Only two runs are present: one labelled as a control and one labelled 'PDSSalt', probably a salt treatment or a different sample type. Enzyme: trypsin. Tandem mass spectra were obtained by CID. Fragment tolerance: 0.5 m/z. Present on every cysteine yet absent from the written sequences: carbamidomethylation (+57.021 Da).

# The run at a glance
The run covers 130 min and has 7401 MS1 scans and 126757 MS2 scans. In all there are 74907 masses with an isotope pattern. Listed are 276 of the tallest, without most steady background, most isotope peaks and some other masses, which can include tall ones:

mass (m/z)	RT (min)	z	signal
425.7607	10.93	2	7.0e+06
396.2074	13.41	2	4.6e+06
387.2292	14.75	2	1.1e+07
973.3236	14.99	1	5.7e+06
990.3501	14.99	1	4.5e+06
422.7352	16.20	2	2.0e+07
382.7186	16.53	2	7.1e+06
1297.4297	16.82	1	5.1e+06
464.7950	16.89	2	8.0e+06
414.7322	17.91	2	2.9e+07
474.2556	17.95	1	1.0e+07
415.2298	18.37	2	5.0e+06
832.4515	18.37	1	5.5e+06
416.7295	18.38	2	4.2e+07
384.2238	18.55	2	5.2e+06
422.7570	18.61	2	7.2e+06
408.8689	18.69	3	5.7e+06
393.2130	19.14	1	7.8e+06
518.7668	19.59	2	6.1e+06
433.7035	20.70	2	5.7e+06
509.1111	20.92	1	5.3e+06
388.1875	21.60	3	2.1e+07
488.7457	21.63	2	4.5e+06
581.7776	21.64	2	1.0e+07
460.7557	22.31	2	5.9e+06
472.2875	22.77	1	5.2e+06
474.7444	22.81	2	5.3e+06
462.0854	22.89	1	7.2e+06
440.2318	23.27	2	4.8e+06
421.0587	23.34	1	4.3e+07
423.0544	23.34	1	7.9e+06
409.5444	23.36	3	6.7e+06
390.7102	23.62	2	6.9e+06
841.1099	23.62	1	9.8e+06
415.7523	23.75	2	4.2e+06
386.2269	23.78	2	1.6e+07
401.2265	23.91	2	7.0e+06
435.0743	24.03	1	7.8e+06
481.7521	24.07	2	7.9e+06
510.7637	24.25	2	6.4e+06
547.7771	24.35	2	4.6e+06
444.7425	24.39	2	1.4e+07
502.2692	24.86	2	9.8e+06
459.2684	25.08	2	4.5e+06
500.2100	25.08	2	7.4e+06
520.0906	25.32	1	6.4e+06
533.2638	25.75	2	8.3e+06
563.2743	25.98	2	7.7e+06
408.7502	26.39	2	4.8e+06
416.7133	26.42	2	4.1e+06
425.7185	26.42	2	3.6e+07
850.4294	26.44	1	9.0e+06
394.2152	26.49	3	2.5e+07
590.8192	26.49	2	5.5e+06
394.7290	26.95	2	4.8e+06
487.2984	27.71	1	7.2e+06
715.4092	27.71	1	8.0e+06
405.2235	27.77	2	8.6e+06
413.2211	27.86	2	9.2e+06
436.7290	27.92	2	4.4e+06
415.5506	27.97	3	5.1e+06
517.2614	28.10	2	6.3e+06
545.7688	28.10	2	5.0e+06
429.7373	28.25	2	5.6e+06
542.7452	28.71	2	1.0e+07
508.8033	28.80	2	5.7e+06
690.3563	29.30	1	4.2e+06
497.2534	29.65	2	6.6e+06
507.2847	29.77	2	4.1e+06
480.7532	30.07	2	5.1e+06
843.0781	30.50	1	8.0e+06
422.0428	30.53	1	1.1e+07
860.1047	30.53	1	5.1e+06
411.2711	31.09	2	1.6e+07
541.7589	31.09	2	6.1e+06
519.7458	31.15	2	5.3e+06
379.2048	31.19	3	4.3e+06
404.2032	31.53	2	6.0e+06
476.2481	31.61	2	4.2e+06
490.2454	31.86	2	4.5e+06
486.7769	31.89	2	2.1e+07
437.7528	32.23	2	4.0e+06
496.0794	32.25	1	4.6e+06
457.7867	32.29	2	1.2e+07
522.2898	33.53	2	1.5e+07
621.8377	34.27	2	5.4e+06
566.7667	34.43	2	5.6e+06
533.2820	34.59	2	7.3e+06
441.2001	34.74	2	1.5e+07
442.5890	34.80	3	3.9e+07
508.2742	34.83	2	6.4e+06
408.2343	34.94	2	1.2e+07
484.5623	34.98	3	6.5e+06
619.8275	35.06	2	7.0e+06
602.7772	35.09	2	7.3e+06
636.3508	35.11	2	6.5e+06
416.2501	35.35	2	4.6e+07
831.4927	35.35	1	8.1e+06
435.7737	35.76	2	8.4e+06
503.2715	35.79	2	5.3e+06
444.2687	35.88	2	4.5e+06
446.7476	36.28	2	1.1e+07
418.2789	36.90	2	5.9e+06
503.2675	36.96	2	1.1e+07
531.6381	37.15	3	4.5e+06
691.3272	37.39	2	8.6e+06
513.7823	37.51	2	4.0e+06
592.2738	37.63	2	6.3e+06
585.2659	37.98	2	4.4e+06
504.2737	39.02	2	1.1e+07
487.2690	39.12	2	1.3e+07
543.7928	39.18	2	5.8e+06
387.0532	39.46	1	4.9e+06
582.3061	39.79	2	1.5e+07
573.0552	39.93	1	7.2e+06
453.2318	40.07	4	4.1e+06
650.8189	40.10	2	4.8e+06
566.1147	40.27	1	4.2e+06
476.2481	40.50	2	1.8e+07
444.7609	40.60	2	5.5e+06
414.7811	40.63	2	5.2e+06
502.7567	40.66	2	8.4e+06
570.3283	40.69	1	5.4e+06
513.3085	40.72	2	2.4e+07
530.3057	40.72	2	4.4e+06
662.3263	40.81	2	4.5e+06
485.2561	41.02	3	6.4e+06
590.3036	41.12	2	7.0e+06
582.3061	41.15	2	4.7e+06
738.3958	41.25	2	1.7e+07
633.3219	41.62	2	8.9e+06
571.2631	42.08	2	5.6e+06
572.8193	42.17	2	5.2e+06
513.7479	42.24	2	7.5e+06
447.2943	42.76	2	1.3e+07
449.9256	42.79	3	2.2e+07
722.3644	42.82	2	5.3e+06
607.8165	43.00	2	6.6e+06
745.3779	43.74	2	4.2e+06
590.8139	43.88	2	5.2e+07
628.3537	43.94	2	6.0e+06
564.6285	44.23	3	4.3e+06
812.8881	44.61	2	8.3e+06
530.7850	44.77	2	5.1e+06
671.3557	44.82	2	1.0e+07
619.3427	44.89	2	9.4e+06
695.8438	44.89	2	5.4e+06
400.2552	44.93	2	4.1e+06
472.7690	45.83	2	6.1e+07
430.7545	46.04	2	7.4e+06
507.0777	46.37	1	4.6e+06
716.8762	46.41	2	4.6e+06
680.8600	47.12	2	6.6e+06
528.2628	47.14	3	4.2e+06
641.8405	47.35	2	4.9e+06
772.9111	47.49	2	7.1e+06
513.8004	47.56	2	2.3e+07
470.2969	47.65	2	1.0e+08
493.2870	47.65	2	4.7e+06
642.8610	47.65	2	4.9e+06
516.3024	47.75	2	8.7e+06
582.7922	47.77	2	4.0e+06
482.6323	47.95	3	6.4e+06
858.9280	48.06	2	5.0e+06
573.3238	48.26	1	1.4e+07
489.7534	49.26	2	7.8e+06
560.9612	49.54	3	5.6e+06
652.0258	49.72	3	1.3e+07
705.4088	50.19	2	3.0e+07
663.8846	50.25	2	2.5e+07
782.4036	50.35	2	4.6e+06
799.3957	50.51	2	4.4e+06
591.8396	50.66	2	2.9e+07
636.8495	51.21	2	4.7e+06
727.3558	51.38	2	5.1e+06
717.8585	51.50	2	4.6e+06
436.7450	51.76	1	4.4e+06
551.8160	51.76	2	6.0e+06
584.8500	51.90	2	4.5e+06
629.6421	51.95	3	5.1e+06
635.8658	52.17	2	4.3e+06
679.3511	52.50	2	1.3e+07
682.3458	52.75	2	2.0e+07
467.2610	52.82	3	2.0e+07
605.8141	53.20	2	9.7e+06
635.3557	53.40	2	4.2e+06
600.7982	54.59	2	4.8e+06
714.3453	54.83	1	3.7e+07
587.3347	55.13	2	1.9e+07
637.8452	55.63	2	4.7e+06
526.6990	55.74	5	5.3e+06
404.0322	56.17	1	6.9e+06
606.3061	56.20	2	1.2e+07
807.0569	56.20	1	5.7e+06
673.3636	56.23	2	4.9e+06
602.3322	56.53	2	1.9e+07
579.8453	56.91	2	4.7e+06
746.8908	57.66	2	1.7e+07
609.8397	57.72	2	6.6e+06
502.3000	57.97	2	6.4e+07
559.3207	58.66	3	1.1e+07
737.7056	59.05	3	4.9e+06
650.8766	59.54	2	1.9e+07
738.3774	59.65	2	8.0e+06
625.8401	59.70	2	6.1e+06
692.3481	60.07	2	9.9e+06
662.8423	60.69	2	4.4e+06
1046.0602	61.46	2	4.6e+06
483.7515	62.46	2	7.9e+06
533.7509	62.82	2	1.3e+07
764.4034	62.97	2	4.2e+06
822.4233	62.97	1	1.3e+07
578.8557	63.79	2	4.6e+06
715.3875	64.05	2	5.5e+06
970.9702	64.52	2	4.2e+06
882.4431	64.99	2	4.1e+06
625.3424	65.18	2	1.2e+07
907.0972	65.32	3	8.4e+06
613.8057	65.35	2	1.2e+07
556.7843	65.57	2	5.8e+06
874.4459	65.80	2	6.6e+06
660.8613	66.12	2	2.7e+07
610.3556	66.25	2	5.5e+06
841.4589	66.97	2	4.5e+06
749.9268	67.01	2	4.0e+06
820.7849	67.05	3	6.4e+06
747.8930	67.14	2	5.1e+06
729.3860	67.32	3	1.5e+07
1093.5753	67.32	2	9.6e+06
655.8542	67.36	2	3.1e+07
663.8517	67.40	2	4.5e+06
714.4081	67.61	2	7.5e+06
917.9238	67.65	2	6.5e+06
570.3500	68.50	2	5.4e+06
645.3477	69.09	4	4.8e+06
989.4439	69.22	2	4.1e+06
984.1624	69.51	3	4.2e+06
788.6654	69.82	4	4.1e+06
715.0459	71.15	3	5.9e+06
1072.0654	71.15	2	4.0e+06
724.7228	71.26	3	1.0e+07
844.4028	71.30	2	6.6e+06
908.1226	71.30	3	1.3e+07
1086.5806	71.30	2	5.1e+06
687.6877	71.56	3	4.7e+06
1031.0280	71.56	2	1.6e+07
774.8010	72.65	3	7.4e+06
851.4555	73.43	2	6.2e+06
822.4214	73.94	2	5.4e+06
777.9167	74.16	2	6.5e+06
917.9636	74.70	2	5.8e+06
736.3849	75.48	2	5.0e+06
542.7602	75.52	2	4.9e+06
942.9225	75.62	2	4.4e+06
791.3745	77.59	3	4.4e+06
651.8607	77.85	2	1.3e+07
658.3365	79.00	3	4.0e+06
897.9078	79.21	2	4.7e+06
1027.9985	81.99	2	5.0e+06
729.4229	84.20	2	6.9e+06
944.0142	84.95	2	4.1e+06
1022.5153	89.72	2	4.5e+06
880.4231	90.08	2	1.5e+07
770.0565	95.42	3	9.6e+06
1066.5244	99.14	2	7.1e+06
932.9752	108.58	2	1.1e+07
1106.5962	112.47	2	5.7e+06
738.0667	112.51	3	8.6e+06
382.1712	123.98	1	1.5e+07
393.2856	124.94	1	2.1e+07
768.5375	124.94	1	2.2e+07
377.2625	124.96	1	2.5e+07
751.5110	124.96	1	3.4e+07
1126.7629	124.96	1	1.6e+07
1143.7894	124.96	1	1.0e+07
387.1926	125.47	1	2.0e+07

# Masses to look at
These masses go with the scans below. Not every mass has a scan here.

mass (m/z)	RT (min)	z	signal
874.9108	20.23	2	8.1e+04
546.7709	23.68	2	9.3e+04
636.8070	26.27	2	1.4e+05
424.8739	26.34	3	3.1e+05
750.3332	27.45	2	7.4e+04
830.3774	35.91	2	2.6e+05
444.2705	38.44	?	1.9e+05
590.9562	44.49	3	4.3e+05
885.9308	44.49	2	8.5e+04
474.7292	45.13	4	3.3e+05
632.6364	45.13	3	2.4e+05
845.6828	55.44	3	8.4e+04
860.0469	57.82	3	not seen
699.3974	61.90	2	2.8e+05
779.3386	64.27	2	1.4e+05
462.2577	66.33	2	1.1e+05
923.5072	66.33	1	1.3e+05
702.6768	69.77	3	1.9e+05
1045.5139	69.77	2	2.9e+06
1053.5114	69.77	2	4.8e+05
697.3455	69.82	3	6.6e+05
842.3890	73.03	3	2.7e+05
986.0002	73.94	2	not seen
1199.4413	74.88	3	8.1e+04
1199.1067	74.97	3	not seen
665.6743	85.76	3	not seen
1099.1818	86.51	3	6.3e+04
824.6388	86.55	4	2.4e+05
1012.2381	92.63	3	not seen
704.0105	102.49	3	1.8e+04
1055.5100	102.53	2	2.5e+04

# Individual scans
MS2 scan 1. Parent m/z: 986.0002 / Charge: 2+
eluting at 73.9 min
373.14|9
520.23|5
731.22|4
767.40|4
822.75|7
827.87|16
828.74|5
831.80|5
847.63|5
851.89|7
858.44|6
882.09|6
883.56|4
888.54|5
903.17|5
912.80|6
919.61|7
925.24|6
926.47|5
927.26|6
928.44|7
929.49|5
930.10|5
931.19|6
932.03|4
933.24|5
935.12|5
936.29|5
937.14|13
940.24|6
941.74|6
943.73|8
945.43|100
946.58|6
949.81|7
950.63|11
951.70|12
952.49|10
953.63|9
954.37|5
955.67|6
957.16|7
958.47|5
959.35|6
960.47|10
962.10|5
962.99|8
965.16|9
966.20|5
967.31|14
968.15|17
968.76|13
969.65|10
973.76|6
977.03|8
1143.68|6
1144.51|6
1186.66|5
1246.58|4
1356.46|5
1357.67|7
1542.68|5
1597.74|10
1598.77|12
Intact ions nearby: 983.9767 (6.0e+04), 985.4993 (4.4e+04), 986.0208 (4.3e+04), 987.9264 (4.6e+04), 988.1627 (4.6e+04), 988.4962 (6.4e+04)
Plausible peptides:
- TTLINAGGVFEM(ox)TVFPEK via the M+1 peak	0.30
Assignments:
373.14	y3
520.23	y4
1143.68	y9
1356.46	y12
827.87	y15²⁺
935.12	y17²⁺
1597.74	b15
1598.77	b15 iso1

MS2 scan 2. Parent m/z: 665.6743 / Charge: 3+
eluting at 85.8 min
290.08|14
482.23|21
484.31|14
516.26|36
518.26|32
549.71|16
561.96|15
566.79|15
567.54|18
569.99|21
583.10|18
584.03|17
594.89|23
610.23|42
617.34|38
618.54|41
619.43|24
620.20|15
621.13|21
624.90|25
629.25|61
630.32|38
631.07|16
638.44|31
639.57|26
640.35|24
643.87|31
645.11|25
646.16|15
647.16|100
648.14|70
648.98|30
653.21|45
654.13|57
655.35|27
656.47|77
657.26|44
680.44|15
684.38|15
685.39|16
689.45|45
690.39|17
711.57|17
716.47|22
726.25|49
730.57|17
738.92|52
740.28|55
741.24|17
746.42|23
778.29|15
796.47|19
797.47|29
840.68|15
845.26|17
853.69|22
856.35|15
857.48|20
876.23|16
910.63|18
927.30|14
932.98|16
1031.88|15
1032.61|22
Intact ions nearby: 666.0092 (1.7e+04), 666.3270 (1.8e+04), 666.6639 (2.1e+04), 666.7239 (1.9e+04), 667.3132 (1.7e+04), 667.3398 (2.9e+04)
Plausible peptides:
- YVNLGPIVDFCVVDLDR via the M+1 peak	0.99
Assignments:
290.08	y2
518.26	y4
617.34	y5
716.47	y6
876.23	y7
569.99	y9²⁺
856.35	b8
689.45	b12²⁺
738.92	b13²⁺
796.47	b14²⁺
910.63	b16²⁺
680.44	b12-H2O²⁺

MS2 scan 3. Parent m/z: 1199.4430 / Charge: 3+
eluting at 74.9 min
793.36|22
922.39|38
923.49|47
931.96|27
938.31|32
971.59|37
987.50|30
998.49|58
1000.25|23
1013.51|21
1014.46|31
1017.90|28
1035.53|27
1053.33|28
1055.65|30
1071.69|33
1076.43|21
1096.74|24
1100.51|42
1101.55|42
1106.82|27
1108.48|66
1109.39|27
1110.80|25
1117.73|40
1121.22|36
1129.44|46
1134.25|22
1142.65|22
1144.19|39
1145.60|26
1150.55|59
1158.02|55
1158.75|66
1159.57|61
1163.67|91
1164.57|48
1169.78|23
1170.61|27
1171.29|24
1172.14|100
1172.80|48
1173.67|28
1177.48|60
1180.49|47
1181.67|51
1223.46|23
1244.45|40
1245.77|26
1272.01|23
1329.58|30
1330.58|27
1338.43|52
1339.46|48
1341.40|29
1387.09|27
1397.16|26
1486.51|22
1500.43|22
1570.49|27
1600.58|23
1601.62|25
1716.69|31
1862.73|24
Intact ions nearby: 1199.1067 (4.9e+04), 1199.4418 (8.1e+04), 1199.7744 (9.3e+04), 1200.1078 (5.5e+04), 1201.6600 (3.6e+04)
Plausible peptides:
- IGHGGGDGGDDDGDDDDYFDDFDDGEEEDGGLFR via the M+1 peak	0.90
Assignments:
793.36	y7
922.39	y8
1108.48	y10
1223.46	y11
1338.43	y12
1600.58	y14
1862.73	y16
1013.51	y17²⁺
1272.01	y22²⁺
1329.58	y23²⁺
1387.09	y24²⁺
1142.65	y32³⁺
938.31	b11
1053.33	b12
1570.49	b17
998.49	b20²⁺
1055.65	b21²⁺
1129.44	b22²⁺
1244.45	b24²⁺
931.96	b19-H2O²⁺ or y16²⁺
1109.39	y10 iso1
1339.46	y12 iso1
1601.62	y14 iso1

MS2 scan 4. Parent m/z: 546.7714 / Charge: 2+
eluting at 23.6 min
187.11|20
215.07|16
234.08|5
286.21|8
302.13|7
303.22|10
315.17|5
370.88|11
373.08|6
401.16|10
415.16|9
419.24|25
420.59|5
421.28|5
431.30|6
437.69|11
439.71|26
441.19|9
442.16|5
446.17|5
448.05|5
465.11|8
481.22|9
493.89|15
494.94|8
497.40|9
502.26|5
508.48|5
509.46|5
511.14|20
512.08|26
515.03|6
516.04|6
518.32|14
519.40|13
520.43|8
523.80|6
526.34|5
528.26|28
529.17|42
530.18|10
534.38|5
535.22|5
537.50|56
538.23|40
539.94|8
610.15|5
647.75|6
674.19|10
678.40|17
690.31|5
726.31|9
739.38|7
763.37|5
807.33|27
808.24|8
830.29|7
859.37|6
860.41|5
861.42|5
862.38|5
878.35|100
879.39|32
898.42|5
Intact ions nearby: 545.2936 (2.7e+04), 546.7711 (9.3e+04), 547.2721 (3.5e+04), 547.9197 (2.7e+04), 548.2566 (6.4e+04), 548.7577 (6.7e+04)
Plausible peptides:
- TLAECVGQSK	0.99
Assignments:
234.08	y2
419.24	y4
518.32	y5
678.40	y6
807.33	y7
878.35	y8
439.71	y8²⁺
215.07	b2
286.21	b3
415.16	b4
674.19	b6
859.37	b8
401.16	y4-H2O
861.42	y8-NH3
187.11	a2
537.50	precursor-H2O²⁺
808.24	y7 iso1
879.39	y8 iso1

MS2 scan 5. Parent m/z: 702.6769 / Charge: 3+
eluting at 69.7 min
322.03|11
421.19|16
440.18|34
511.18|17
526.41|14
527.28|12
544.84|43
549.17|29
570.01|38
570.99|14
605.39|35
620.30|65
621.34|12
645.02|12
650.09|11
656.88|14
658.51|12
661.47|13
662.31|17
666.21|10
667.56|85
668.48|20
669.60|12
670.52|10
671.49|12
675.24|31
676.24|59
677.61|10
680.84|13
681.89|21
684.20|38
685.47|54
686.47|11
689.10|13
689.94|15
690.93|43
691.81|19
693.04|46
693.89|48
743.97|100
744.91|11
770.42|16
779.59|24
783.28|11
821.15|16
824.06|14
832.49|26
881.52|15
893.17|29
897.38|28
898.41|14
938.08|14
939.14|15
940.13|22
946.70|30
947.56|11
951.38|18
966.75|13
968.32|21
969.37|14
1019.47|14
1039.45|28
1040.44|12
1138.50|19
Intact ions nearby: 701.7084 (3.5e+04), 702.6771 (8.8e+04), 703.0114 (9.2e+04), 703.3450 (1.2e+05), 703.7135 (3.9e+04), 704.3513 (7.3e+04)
Plausible peptides:
- ITIDPDDPTAVANYAQVM(ox)R	0.99
Assignments:
322.03	y2
421.19	y3
549.17	y4
783.28	y6
897.38	y7
832.49	y15²⁺
946.70	y17²⁺
1039.45	b10
605.39	b12²⁺
662.31	b13²⁺
743.97	b14²⁺
779.59	b15²⁺
951.38	y8-NH3
511.18	b10-H2O²⁺
570.01	y10²⁺ or b11²⁺
620.30	y5 or y11²⁺
770.42	b15-H2O²⁺ or b7
968.32	y8 or b9
1138.50	y10 or b11
898.41	y7 iso1
1040.44	b10 iso1

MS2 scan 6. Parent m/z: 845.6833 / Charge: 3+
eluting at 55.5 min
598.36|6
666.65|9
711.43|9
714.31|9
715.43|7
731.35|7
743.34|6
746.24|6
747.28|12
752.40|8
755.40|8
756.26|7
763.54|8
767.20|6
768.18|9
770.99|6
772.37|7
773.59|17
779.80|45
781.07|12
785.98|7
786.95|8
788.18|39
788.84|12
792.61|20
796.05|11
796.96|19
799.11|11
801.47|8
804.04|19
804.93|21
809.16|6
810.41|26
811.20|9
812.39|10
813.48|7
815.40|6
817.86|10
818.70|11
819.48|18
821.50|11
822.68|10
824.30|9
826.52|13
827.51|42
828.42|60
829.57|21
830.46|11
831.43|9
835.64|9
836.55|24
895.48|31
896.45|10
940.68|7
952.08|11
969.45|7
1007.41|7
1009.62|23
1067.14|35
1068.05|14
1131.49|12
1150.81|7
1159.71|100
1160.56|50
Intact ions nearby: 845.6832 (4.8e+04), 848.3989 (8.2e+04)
Plausible peptides:
- SEGQDDLLDDDFSKDEDDYANK via the M+1 peak	0.80
Assignments:
969.45	y8
895.48	y15²⁺
952.08	y16²⁺
1009.62	y17²⁺
1067.14	y18²⁺
1159.71	y20²⁺
666.65	y11²⁺ or b12-H2O²⁺

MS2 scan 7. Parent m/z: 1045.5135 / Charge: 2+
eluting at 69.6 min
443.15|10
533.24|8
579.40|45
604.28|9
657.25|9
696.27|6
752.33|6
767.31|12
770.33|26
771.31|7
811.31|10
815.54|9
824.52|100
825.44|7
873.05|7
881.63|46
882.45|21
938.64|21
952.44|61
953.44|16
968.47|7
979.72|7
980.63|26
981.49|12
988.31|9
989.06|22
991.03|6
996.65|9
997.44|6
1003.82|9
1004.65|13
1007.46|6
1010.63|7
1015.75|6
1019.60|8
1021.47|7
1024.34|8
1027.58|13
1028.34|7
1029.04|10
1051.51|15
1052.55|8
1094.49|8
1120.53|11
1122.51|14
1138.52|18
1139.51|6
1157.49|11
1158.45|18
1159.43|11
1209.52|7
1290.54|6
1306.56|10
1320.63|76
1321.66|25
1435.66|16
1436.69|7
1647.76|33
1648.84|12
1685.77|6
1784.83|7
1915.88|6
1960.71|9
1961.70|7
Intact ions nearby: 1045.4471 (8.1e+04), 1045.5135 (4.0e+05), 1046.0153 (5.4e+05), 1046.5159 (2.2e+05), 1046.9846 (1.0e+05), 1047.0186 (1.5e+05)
Against scan 5, this peptide measures about 16.00 Da lighter. Moved by the same mass, divided by the ion's charge: scan 5's y4 to 533.24, y6 to 767.31, y15²⁺ to 824.52, y17²⁺ to 938.64.
Plausible peptides:
- ITIDPDDPTAVANYAQVMR	0.99
Assignments:
533.24	y4
604.28	y5
767.31	y6
952.44	y8
1051.51	y9
1122.51	y10
1320.63	y12
1435.66	y13
1647.76	y15
824.52	y15²⁺
938.64	y17²⁺
989.06	y18²⁺
443.15	b4
770.33	b7
968.47	b9
1138.52	b11
1209.52	b12
1685.77	b16
1784.83	b17
1915.88	b18
815.54	y15-H2O²⁺
873.05	y16-H2O²⁺
752.33	b7-H2O
1021.47	b10-H2O
1120.53	b11-H2O
1306.56	b13-NH3
881.63	y16²⁺ or y7
771.31	b7 iso1
953.44	y8 iso1
1052.55	y9 iso1
1139.51	b11 iso1
1321.66	y12 iso1
1436.69	y13 iso1
1648.84	y15 iso1

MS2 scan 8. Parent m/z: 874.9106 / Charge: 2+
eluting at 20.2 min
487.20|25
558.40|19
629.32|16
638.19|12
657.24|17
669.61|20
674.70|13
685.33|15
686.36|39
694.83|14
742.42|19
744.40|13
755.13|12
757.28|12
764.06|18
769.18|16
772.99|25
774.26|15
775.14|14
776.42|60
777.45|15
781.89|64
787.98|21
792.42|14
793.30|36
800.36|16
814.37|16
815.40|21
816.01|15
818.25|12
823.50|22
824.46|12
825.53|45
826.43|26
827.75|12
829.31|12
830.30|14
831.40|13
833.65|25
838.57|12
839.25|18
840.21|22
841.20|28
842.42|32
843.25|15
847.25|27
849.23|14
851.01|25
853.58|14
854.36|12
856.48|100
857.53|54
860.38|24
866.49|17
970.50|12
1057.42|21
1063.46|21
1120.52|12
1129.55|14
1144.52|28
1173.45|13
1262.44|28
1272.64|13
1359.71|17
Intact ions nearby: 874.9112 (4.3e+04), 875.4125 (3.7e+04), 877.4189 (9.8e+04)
Plausible peptides:
- SSSQSQSSVGGAGAAGSRPA	0.99
Assignments:
487.20	y5
629.32	y7
686.36	y8
757.28	y9
814.37	y10
970.50	y12
1057.42	y13
1144.52	y14
1272.64	y15
1359.71	y16
744.40	y17²⁺
787.98	y18²⁺
1063.46	b12
1120.52	b13
1262.44	b15
781.89	b18²⁺
860.38	b9-H2O
1173.45	b14-H2O

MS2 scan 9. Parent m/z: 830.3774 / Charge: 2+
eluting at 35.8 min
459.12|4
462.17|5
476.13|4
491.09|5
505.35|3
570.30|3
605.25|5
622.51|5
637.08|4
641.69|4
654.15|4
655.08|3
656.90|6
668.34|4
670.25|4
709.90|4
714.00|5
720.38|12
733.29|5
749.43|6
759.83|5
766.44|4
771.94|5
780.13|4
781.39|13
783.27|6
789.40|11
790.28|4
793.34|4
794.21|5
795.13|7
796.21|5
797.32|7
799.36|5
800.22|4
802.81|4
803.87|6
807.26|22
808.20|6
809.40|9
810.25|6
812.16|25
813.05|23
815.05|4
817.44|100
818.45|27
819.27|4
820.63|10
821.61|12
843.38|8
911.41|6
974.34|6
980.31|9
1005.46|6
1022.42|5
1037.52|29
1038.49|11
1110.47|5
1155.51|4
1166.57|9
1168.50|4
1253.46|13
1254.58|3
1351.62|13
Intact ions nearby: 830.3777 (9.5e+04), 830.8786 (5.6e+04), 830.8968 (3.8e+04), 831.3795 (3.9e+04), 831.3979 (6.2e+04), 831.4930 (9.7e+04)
Plausible peptides:
- GYGESEGYPSQSGITK	0.90
Assignments:
505.35	y5
720.38	y7
817.44	y8
980.31	y9
1037.52	y10
1166.57	y11
1253.46	y12
843.38	b8
1155.51	b11
799.36	y8-H2O
476.13	b5-H2O
605.25	b6-H2O
821.61	precursor-H2O²⁺
818.45	y8 iso1
1038.49	y10 iso1
1254.58	y12 iso1

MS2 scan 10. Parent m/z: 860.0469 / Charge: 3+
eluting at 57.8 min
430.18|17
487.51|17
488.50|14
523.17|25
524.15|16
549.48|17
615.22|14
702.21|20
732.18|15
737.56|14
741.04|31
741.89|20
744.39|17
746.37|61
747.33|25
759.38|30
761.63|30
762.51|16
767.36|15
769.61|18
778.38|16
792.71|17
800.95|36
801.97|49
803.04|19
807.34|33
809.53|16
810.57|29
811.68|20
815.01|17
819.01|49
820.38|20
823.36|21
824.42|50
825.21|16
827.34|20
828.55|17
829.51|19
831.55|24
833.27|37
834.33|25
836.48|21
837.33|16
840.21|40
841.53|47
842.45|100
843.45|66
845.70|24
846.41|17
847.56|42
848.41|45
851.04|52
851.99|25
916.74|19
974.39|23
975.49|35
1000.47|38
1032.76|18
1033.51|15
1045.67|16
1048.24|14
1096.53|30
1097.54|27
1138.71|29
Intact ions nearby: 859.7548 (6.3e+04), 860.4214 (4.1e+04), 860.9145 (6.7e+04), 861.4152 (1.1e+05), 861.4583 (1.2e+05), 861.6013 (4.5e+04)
Plausible peptides:
- WDGQCQEYHADEQAICAVGLAR via the M+1 peak	0.25
Assignments:
746.37	y7
1138.71	y20²⁺
824.42	b13²⁺
916.74	b15²⁺
841.53	y8-H2O
747.33	y7 iso1

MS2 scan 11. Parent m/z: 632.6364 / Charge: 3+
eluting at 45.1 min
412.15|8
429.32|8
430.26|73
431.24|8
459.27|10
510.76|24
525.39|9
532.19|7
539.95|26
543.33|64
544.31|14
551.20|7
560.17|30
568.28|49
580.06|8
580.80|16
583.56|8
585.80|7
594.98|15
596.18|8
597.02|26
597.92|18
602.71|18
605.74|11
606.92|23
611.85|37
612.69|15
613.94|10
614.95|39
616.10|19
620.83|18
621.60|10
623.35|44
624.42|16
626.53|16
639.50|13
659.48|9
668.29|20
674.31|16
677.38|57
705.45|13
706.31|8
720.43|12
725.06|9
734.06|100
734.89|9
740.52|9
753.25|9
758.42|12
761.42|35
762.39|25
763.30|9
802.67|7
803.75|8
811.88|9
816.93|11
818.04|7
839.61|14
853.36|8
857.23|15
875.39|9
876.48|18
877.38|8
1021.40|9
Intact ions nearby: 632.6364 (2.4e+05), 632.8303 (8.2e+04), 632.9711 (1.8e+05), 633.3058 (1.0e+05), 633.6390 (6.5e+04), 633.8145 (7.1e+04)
Plausible peptides:
- FAHKDEEYDSMLGVVR	0.99
Assignments:
430.26	y4
543.33	y5
674.31	y6
761.42	y7
876.48	y8
839.61	y14²⁺
560.17	y14³⁺
875.39	y15²⁺
429.32	b7²⁺
510.76	b8²⁺
568.28	b9²⁺
611.85	b10²⁺
677.38	b11²⁺
734.06	b12²⁺
811.88	b14²⁺
412.15	y4-H2O
431.24	y4 iso1
544.31	y5 iso1
877.38	y8 iso1

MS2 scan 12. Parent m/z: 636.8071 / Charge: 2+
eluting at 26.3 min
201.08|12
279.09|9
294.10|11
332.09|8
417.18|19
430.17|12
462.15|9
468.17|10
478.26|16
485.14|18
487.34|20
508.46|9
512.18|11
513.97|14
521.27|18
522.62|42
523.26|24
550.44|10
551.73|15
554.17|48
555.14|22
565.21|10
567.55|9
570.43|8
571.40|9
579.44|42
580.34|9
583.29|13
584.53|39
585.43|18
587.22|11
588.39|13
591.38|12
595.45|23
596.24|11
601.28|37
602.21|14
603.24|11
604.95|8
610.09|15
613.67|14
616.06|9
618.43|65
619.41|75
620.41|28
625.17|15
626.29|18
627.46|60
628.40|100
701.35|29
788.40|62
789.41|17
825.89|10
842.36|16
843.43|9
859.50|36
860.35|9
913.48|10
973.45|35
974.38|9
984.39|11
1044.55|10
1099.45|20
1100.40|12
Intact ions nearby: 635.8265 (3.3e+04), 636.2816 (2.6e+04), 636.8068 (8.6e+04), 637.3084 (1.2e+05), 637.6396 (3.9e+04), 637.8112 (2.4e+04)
Plausible peptides:
- DLANASFHQNR	0.99
Assignments:
417.18	y3
554.17	y4
701.35	y5
788.40	y6
859.50	y7
430.17	y7²⁺
973.45	y8
487.34	y8²⁺
1044.55	y9
522.62	y9²⁺
579.44	y10²⁺
485.14	b5
984.39	b9
842.36	y7-NH3
468.17	b5-NH3
201.08	a2
627.46	precursor-H2O²⁺
555.14	y4 iso1
789.41	y6 iso1
843.43	y7-NH3 iso1
860.35	y7 iso1
974.38	y8 iso1

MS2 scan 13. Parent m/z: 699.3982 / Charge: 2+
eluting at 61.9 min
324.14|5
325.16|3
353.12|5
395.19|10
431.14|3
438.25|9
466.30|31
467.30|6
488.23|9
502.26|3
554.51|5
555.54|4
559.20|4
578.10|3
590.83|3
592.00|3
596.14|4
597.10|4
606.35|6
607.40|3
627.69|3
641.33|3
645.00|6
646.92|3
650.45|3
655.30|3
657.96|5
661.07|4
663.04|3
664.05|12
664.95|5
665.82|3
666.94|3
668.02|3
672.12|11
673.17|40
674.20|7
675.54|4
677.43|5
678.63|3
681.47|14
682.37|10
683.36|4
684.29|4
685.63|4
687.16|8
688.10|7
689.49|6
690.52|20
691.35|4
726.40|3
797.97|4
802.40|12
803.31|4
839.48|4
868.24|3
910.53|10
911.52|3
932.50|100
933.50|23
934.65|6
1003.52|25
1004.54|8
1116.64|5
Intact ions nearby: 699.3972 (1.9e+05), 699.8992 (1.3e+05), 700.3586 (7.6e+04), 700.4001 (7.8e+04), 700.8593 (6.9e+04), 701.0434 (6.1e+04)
Plausible peptides:
- APLLAPGSAAFLGGR	0.90
Assignments:
932.50	y10
1003.52	y11
1116.64	y12
664.05	y14²⁺
395.19	b4
466.30	b5
689.49	b8-H2O
438.25	a5
690.52	precursor-H2O²⁺
467.30	b5 iso1
933.50	y10 iso1
1004.54	y11 iso1

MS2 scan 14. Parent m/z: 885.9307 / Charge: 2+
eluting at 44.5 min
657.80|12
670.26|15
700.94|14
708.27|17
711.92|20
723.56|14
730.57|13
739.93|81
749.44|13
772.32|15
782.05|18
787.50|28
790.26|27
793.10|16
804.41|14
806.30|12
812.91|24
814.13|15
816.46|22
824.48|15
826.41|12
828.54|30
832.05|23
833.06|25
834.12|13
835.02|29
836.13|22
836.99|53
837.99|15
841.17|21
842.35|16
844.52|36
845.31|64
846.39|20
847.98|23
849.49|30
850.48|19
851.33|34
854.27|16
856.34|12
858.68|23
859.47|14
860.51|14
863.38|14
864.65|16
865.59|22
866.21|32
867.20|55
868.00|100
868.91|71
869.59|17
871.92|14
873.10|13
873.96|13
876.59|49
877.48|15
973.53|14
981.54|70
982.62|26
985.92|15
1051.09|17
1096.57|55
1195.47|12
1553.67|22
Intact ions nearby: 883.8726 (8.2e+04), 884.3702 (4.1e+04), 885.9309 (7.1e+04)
Plausible peptides:
- YEGPEVDPTIVTHDAK	0.99
Assignments:
670.26	y6
981.54	y9
1096.57	y10
1195.47	y11
739.93	y14²⁺
790.26	b7
1553.67	b14
772.32	b7-H2O
876.59	precursor-H2O²⁺
982.62	y9 iso1

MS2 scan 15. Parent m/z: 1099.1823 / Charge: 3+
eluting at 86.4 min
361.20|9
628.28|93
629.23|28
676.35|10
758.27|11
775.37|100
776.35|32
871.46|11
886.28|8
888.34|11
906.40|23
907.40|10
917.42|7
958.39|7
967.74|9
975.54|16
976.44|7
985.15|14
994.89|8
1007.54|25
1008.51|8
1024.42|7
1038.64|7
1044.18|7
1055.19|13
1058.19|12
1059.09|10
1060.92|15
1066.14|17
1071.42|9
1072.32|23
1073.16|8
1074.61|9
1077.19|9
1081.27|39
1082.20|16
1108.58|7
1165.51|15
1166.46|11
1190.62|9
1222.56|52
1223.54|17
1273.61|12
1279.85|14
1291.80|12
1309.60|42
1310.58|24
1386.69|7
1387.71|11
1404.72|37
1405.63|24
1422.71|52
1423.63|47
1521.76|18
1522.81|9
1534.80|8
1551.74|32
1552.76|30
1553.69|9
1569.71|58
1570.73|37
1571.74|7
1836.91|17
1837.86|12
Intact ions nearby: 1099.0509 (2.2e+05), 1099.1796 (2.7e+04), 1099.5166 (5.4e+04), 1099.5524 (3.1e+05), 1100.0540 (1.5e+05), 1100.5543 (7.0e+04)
Plausible peptides:
- DVVSSHLDGGGSVGEEGVEDAFELLHEINER	0.90
Assignments:
886.28	y15²⁺
758.27	y20³⁺
1165.51	y21²⁺
1222.56	y23²⁺
1279.85	y24²⁺
1404.72	y26²⁺
994.89	y28³⁺
1060.92	y30³⁺
1024.42	b11
906.40	b19²⁺
1072.32	b22²⁺
1309.60	b26-H2O²⁺

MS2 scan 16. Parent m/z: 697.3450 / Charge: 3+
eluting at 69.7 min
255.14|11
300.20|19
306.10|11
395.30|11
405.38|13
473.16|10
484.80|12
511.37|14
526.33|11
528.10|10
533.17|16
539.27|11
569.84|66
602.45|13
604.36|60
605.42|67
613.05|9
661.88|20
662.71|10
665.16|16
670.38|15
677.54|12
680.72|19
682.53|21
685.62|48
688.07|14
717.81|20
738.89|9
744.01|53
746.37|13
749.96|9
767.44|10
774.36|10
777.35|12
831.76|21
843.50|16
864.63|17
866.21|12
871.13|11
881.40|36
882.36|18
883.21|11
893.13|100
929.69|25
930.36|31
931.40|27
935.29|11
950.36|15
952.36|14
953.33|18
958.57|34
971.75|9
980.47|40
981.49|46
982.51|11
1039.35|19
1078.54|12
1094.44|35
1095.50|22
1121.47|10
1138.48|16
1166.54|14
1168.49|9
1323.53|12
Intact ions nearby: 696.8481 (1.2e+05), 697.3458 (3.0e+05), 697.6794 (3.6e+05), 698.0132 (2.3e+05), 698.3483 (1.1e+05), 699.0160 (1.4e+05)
The same neutral mass as scan 7, in a different charge state and at about the same time. Shared peaks include that scan's b11, y4, y5, y6 and y8.
Plausible peptides:
- ITIDPDDPTAVANYAQVMR	0.99
Assignments:
306.10	y2
405.38	y3
533.17	y4
604.36	y5
767.44	y6
881.40	y7
952.36	y8
526.33	y9²⁺
484.80	b9²⁺
1039.35	b10
1138.48	b11
569.84	b11²⁺
605.42	b12²⁺
1323.53	b13
744.01	b14²⁺
843.50	b16²⁺
893.13	b17²⁺
958.57	b18²⁺
511.37	b10-H2O²⁺
300.20	a3
882.36	y7 iso1

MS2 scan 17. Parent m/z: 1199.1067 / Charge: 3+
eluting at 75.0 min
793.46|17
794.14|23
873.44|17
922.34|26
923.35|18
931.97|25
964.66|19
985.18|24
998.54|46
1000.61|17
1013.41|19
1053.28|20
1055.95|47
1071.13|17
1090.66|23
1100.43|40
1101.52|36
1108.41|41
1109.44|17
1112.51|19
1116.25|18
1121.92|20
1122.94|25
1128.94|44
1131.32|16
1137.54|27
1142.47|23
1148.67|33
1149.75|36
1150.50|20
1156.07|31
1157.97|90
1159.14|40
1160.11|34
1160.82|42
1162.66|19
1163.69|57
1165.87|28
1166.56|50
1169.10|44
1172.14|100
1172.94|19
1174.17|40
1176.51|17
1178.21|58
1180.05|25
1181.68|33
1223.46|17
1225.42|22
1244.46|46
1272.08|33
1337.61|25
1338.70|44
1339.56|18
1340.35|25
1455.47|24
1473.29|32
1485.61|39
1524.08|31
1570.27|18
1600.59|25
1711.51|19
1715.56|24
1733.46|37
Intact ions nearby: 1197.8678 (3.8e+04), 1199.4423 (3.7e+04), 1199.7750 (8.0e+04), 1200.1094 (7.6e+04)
Plausible peptides:
- IGHGGGDGGDDDGDDDDYFDDFDDGEEEDGGLFR	0.99
Assignments:
793.46	y7
922.34	y8
1108.41	y10
1223.46	y11
1338.70	y12
1485.61	y13
1600.59	y14
1715.56	y15
1013.41	y17²⁺
1071.13	y18²⁺
1272.08	y22²⁺
1473.29	y26²⁺
1142.47	y32³⁺
1053.28	b12
1225.42	b14
1340.35	b15
1455.47	b16
1733.46	b18
998.54	b20²⁺
1055.95	b21²⁺
1244.46	b24²⁺
1337.61	b26²⁺
1524.08	b29²⁺
1711.51	b33²⁺
931.97	b19-H2O²⁺ or y16²⁺
923.35	y8 iso1
1109.44	y10 iso1
1339.56	y12 iso1

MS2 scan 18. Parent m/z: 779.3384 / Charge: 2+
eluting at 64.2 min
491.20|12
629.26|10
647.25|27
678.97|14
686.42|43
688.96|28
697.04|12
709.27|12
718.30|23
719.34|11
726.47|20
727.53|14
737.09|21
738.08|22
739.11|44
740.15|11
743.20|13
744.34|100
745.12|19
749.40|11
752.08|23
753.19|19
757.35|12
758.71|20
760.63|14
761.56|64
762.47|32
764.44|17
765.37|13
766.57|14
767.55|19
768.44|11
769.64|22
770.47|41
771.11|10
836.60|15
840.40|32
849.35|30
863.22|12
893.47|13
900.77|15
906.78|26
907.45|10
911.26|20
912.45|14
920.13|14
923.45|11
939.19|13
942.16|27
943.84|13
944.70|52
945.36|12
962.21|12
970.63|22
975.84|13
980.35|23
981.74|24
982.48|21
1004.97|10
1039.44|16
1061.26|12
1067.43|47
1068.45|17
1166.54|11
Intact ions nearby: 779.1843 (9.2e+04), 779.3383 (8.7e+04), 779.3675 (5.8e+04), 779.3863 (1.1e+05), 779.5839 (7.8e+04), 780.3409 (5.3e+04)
Plausible peptides:
- LDYVSMMAQEHAY	0.99
Assignments:
647.25	y5
718.30	y6
849.35	y7
980.35	y8
1067.43	y9
1166.54	y10
491.20	b4
709.27	b6
840.40	b7
1039.44	b9
629.26	y5-H2O
770.47	precursor-H2O²⁺
719.34	y6 iso1
1068.45	y9 iso1

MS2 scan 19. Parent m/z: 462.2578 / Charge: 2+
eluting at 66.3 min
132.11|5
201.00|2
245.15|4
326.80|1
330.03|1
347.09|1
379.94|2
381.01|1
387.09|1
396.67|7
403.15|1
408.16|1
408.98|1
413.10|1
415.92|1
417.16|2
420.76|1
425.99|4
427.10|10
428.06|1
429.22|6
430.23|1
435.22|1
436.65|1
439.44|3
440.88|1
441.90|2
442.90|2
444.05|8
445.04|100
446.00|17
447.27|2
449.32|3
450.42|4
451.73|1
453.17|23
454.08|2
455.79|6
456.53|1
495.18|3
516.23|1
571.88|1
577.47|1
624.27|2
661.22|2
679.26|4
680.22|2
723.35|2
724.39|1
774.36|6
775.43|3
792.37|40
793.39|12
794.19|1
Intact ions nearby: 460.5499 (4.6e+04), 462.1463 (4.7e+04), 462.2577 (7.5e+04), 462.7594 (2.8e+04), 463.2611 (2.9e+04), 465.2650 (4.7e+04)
Plausible peptides:
- TVVESYLL	0.99
Assignments:
132.11	y1
245.15	y2
495.18	y4
723.35	y6
429.22	b4
679.26	b6
792.37	b7
774.36	b7-H2O
453.17	precursor-H2O²⁺
430.23	b4 iso1
680.22	b6 iso1
724.39	y6 iso1
775.43	b7-H2O iso1
793.39	b7 iso1

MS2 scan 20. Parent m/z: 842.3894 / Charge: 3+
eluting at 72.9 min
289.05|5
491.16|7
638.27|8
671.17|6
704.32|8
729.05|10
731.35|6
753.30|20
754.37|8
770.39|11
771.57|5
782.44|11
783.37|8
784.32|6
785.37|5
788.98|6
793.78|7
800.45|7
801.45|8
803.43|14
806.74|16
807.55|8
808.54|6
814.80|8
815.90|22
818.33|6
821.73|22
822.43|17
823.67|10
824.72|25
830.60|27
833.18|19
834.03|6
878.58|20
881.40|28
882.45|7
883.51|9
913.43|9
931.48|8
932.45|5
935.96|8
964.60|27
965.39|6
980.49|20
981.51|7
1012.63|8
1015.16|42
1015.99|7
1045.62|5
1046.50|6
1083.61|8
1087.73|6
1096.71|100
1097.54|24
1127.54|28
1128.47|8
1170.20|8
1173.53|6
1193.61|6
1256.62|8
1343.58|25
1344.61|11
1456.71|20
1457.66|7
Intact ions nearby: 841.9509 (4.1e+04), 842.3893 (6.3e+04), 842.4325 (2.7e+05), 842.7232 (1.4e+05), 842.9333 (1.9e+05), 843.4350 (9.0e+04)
Plausible peptides:
- WFYTGDIGQFHPDGCVEIIDR	0.98
Assignments:
1173.53	y10
821.73	y14²⁺
878.58	y15²⁺
935.96	y16²⁺
964.60	y17²⁺
1015.16	y18²⁺
1096.71	y19²⁺
1170.20	y20²⁺
770.39	b6
883.51	b7
1087.73	y19-H2O²⁺
771.57	b6 iso1

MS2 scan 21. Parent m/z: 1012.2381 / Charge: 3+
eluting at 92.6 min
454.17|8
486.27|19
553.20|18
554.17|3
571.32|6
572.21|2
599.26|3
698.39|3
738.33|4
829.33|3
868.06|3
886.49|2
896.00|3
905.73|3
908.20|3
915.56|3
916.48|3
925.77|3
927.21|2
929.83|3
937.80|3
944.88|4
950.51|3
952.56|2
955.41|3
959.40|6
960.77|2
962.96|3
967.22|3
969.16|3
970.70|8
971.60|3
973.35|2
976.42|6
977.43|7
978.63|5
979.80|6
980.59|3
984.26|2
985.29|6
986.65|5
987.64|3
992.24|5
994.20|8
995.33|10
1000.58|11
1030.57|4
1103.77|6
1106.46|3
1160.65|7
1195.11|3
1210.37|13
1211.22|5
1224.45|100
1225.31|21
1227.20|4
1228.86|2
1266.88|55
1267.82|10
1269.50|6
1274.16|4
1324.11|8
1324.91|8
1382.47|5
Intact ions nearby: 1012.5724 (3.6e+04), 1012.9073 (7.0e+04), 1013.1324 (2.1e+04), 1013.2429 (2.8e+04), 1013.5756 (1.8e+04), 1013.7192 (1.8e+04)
Plausible peptides: no reliable match

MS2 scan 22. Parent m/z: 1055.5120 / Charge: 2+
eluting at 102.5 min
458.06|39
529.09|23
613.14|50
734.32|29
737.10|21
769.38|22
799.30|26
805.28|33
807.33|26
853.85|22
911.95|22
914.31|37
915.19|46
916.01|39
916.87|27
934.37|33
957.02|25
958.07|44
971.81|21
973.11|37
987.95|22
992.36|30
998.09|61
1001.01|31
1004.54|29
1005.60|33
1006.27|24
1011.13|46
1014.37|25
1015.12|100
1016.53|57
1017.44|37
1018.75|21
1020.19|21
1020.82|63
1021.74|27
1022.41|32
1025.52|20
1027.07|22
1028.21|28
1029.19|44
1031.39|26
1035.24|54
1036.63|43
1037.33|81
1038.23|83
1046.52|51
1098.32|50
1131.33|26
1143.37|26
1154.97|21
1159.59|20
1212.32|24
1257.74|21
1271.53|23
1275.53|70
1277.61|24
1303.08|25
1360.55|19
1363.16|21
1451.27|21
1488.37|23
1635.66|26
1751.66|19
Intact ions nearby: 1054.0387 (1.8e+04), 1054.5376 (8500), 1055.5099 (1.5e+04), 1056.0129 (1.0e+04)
Plausible peptides:
- QGSDSFEAEIMSWLATPLK	0.90
Assignments:
529.09	y5
915.19	y8
1159.59	y10
1635.66	y14
1271.53	y11-NH3
734.32	b7-NH3
805.28	b8-NH3
458.06	y4 or b5-NH3

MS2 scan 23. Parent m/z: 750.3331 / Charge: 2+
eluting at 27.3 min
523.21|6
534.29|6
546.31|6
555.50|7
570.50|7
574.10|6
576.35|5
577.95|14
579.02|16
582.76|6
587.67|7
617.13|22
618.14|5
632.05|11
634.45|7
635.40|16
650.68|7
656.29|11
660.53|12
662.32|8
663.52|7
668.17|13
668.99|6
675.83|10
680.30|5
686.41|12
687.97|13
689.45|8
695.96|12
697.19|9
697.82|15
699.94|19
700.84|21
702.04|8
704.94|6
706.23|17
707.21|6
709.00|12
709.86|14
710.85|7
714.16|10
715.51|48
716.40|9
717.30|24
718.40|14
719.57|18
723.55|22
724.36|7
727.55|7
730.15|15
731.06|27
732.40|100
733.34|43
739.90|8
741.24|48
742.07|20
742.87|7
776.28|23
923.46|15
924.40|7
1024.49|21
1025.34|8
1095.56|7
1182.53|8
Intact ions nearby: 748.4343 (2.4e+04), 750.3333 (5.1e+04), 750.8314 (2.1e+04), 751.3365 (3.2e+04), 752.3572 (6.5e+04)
Plausible peptides:
- TSESATFNQETER	0.99
Assignments:
534.29	y4
662.32	y5
776.28	y6
923.46	y7
1024.49	y8
1182.53	y10
656.29	y11²⁺
699.94	y12²⁺
706.23	b7-H2O
741.24	precursor-H2O²⁺
707.21	b7-H2O iso1
924.40	y7 iso1
1025.34	y8 iso1

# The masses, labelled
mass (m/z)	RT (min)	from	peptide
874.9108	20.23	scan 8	SSSQSQSSVGGAGAAGSRPA
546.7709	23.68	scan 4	TLAECVGQSK
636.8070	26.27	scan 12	DLANASFHQNR
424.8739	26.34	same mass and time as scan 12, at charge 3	DLANASFHQNR
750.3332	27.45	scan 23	TSESATFNQETER
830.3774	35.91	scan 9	GYGESEGYPSQSGITK
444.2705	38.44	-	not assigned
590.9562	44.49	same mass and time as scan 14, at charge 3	YEGPEVDPTIVTHDAK
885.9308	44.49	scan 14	YEGPEVDPTIVTHDAK
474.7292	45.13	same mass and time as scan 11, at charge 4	FAHKDEEYDSMLGVVR
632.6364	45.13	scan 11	FAHKDEEYDSMLGVVR
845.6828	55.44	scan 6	SEGQDDLLDDDFSKDEDDYANK via the M+1 peak (uncertain)
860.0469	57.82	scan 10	WDGQCQEYHADEQAICAVGLAR via the M+1 peak (only a guess)
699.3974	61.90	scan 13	APLLAPGSAAFLGGR
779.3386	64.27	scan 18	LDYVSMMAQEHAY
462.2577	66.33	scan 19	TVVESYLL
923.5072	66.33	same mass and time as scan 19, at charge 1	TVVESYLL
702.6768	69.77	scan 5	ITIDPDDPTAVANYAQVM(ox)R
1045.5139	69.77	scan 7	ITIDPDDPTAVANYAQVMR
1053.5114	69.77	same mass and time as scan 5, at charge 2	ITIDPDDPTAVANYAQVM(ox)R
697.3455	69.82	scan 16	ITIDPDDPTAVANYAQVMR
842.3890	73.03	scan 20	WFYTGDIGQFHPDGCVEIIDR
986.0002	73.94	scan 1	TTLINAGGVFEM(ox)TVFPEK via the M+1 peak (only a guess)
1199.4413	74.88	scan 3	IGHGGGDGGDDDGDDDDYFDDFDDGEEEDGGLFR via the M+1 peak
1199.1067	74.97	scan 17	IGHGGGDGGDDDGDDDDYFDDFDDGEEEDGGLFR
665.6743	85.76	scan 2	YVNLGPIVDFCVVDLDR via the M+1 peak
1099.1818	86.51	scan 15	DVVSSHLDGGGSVGEEGVEDAFELLHEINER
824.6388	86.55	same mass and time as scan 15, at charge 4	DVVSSHLDGGGSVGEEGVEDAFELLHEINER
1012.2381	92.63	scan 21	not assigned
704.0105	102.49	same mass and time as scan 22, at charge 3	QGSDSFEAEIMSWLATPLK
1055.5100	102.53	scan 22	QGSDSFEAEIMSWLATPLK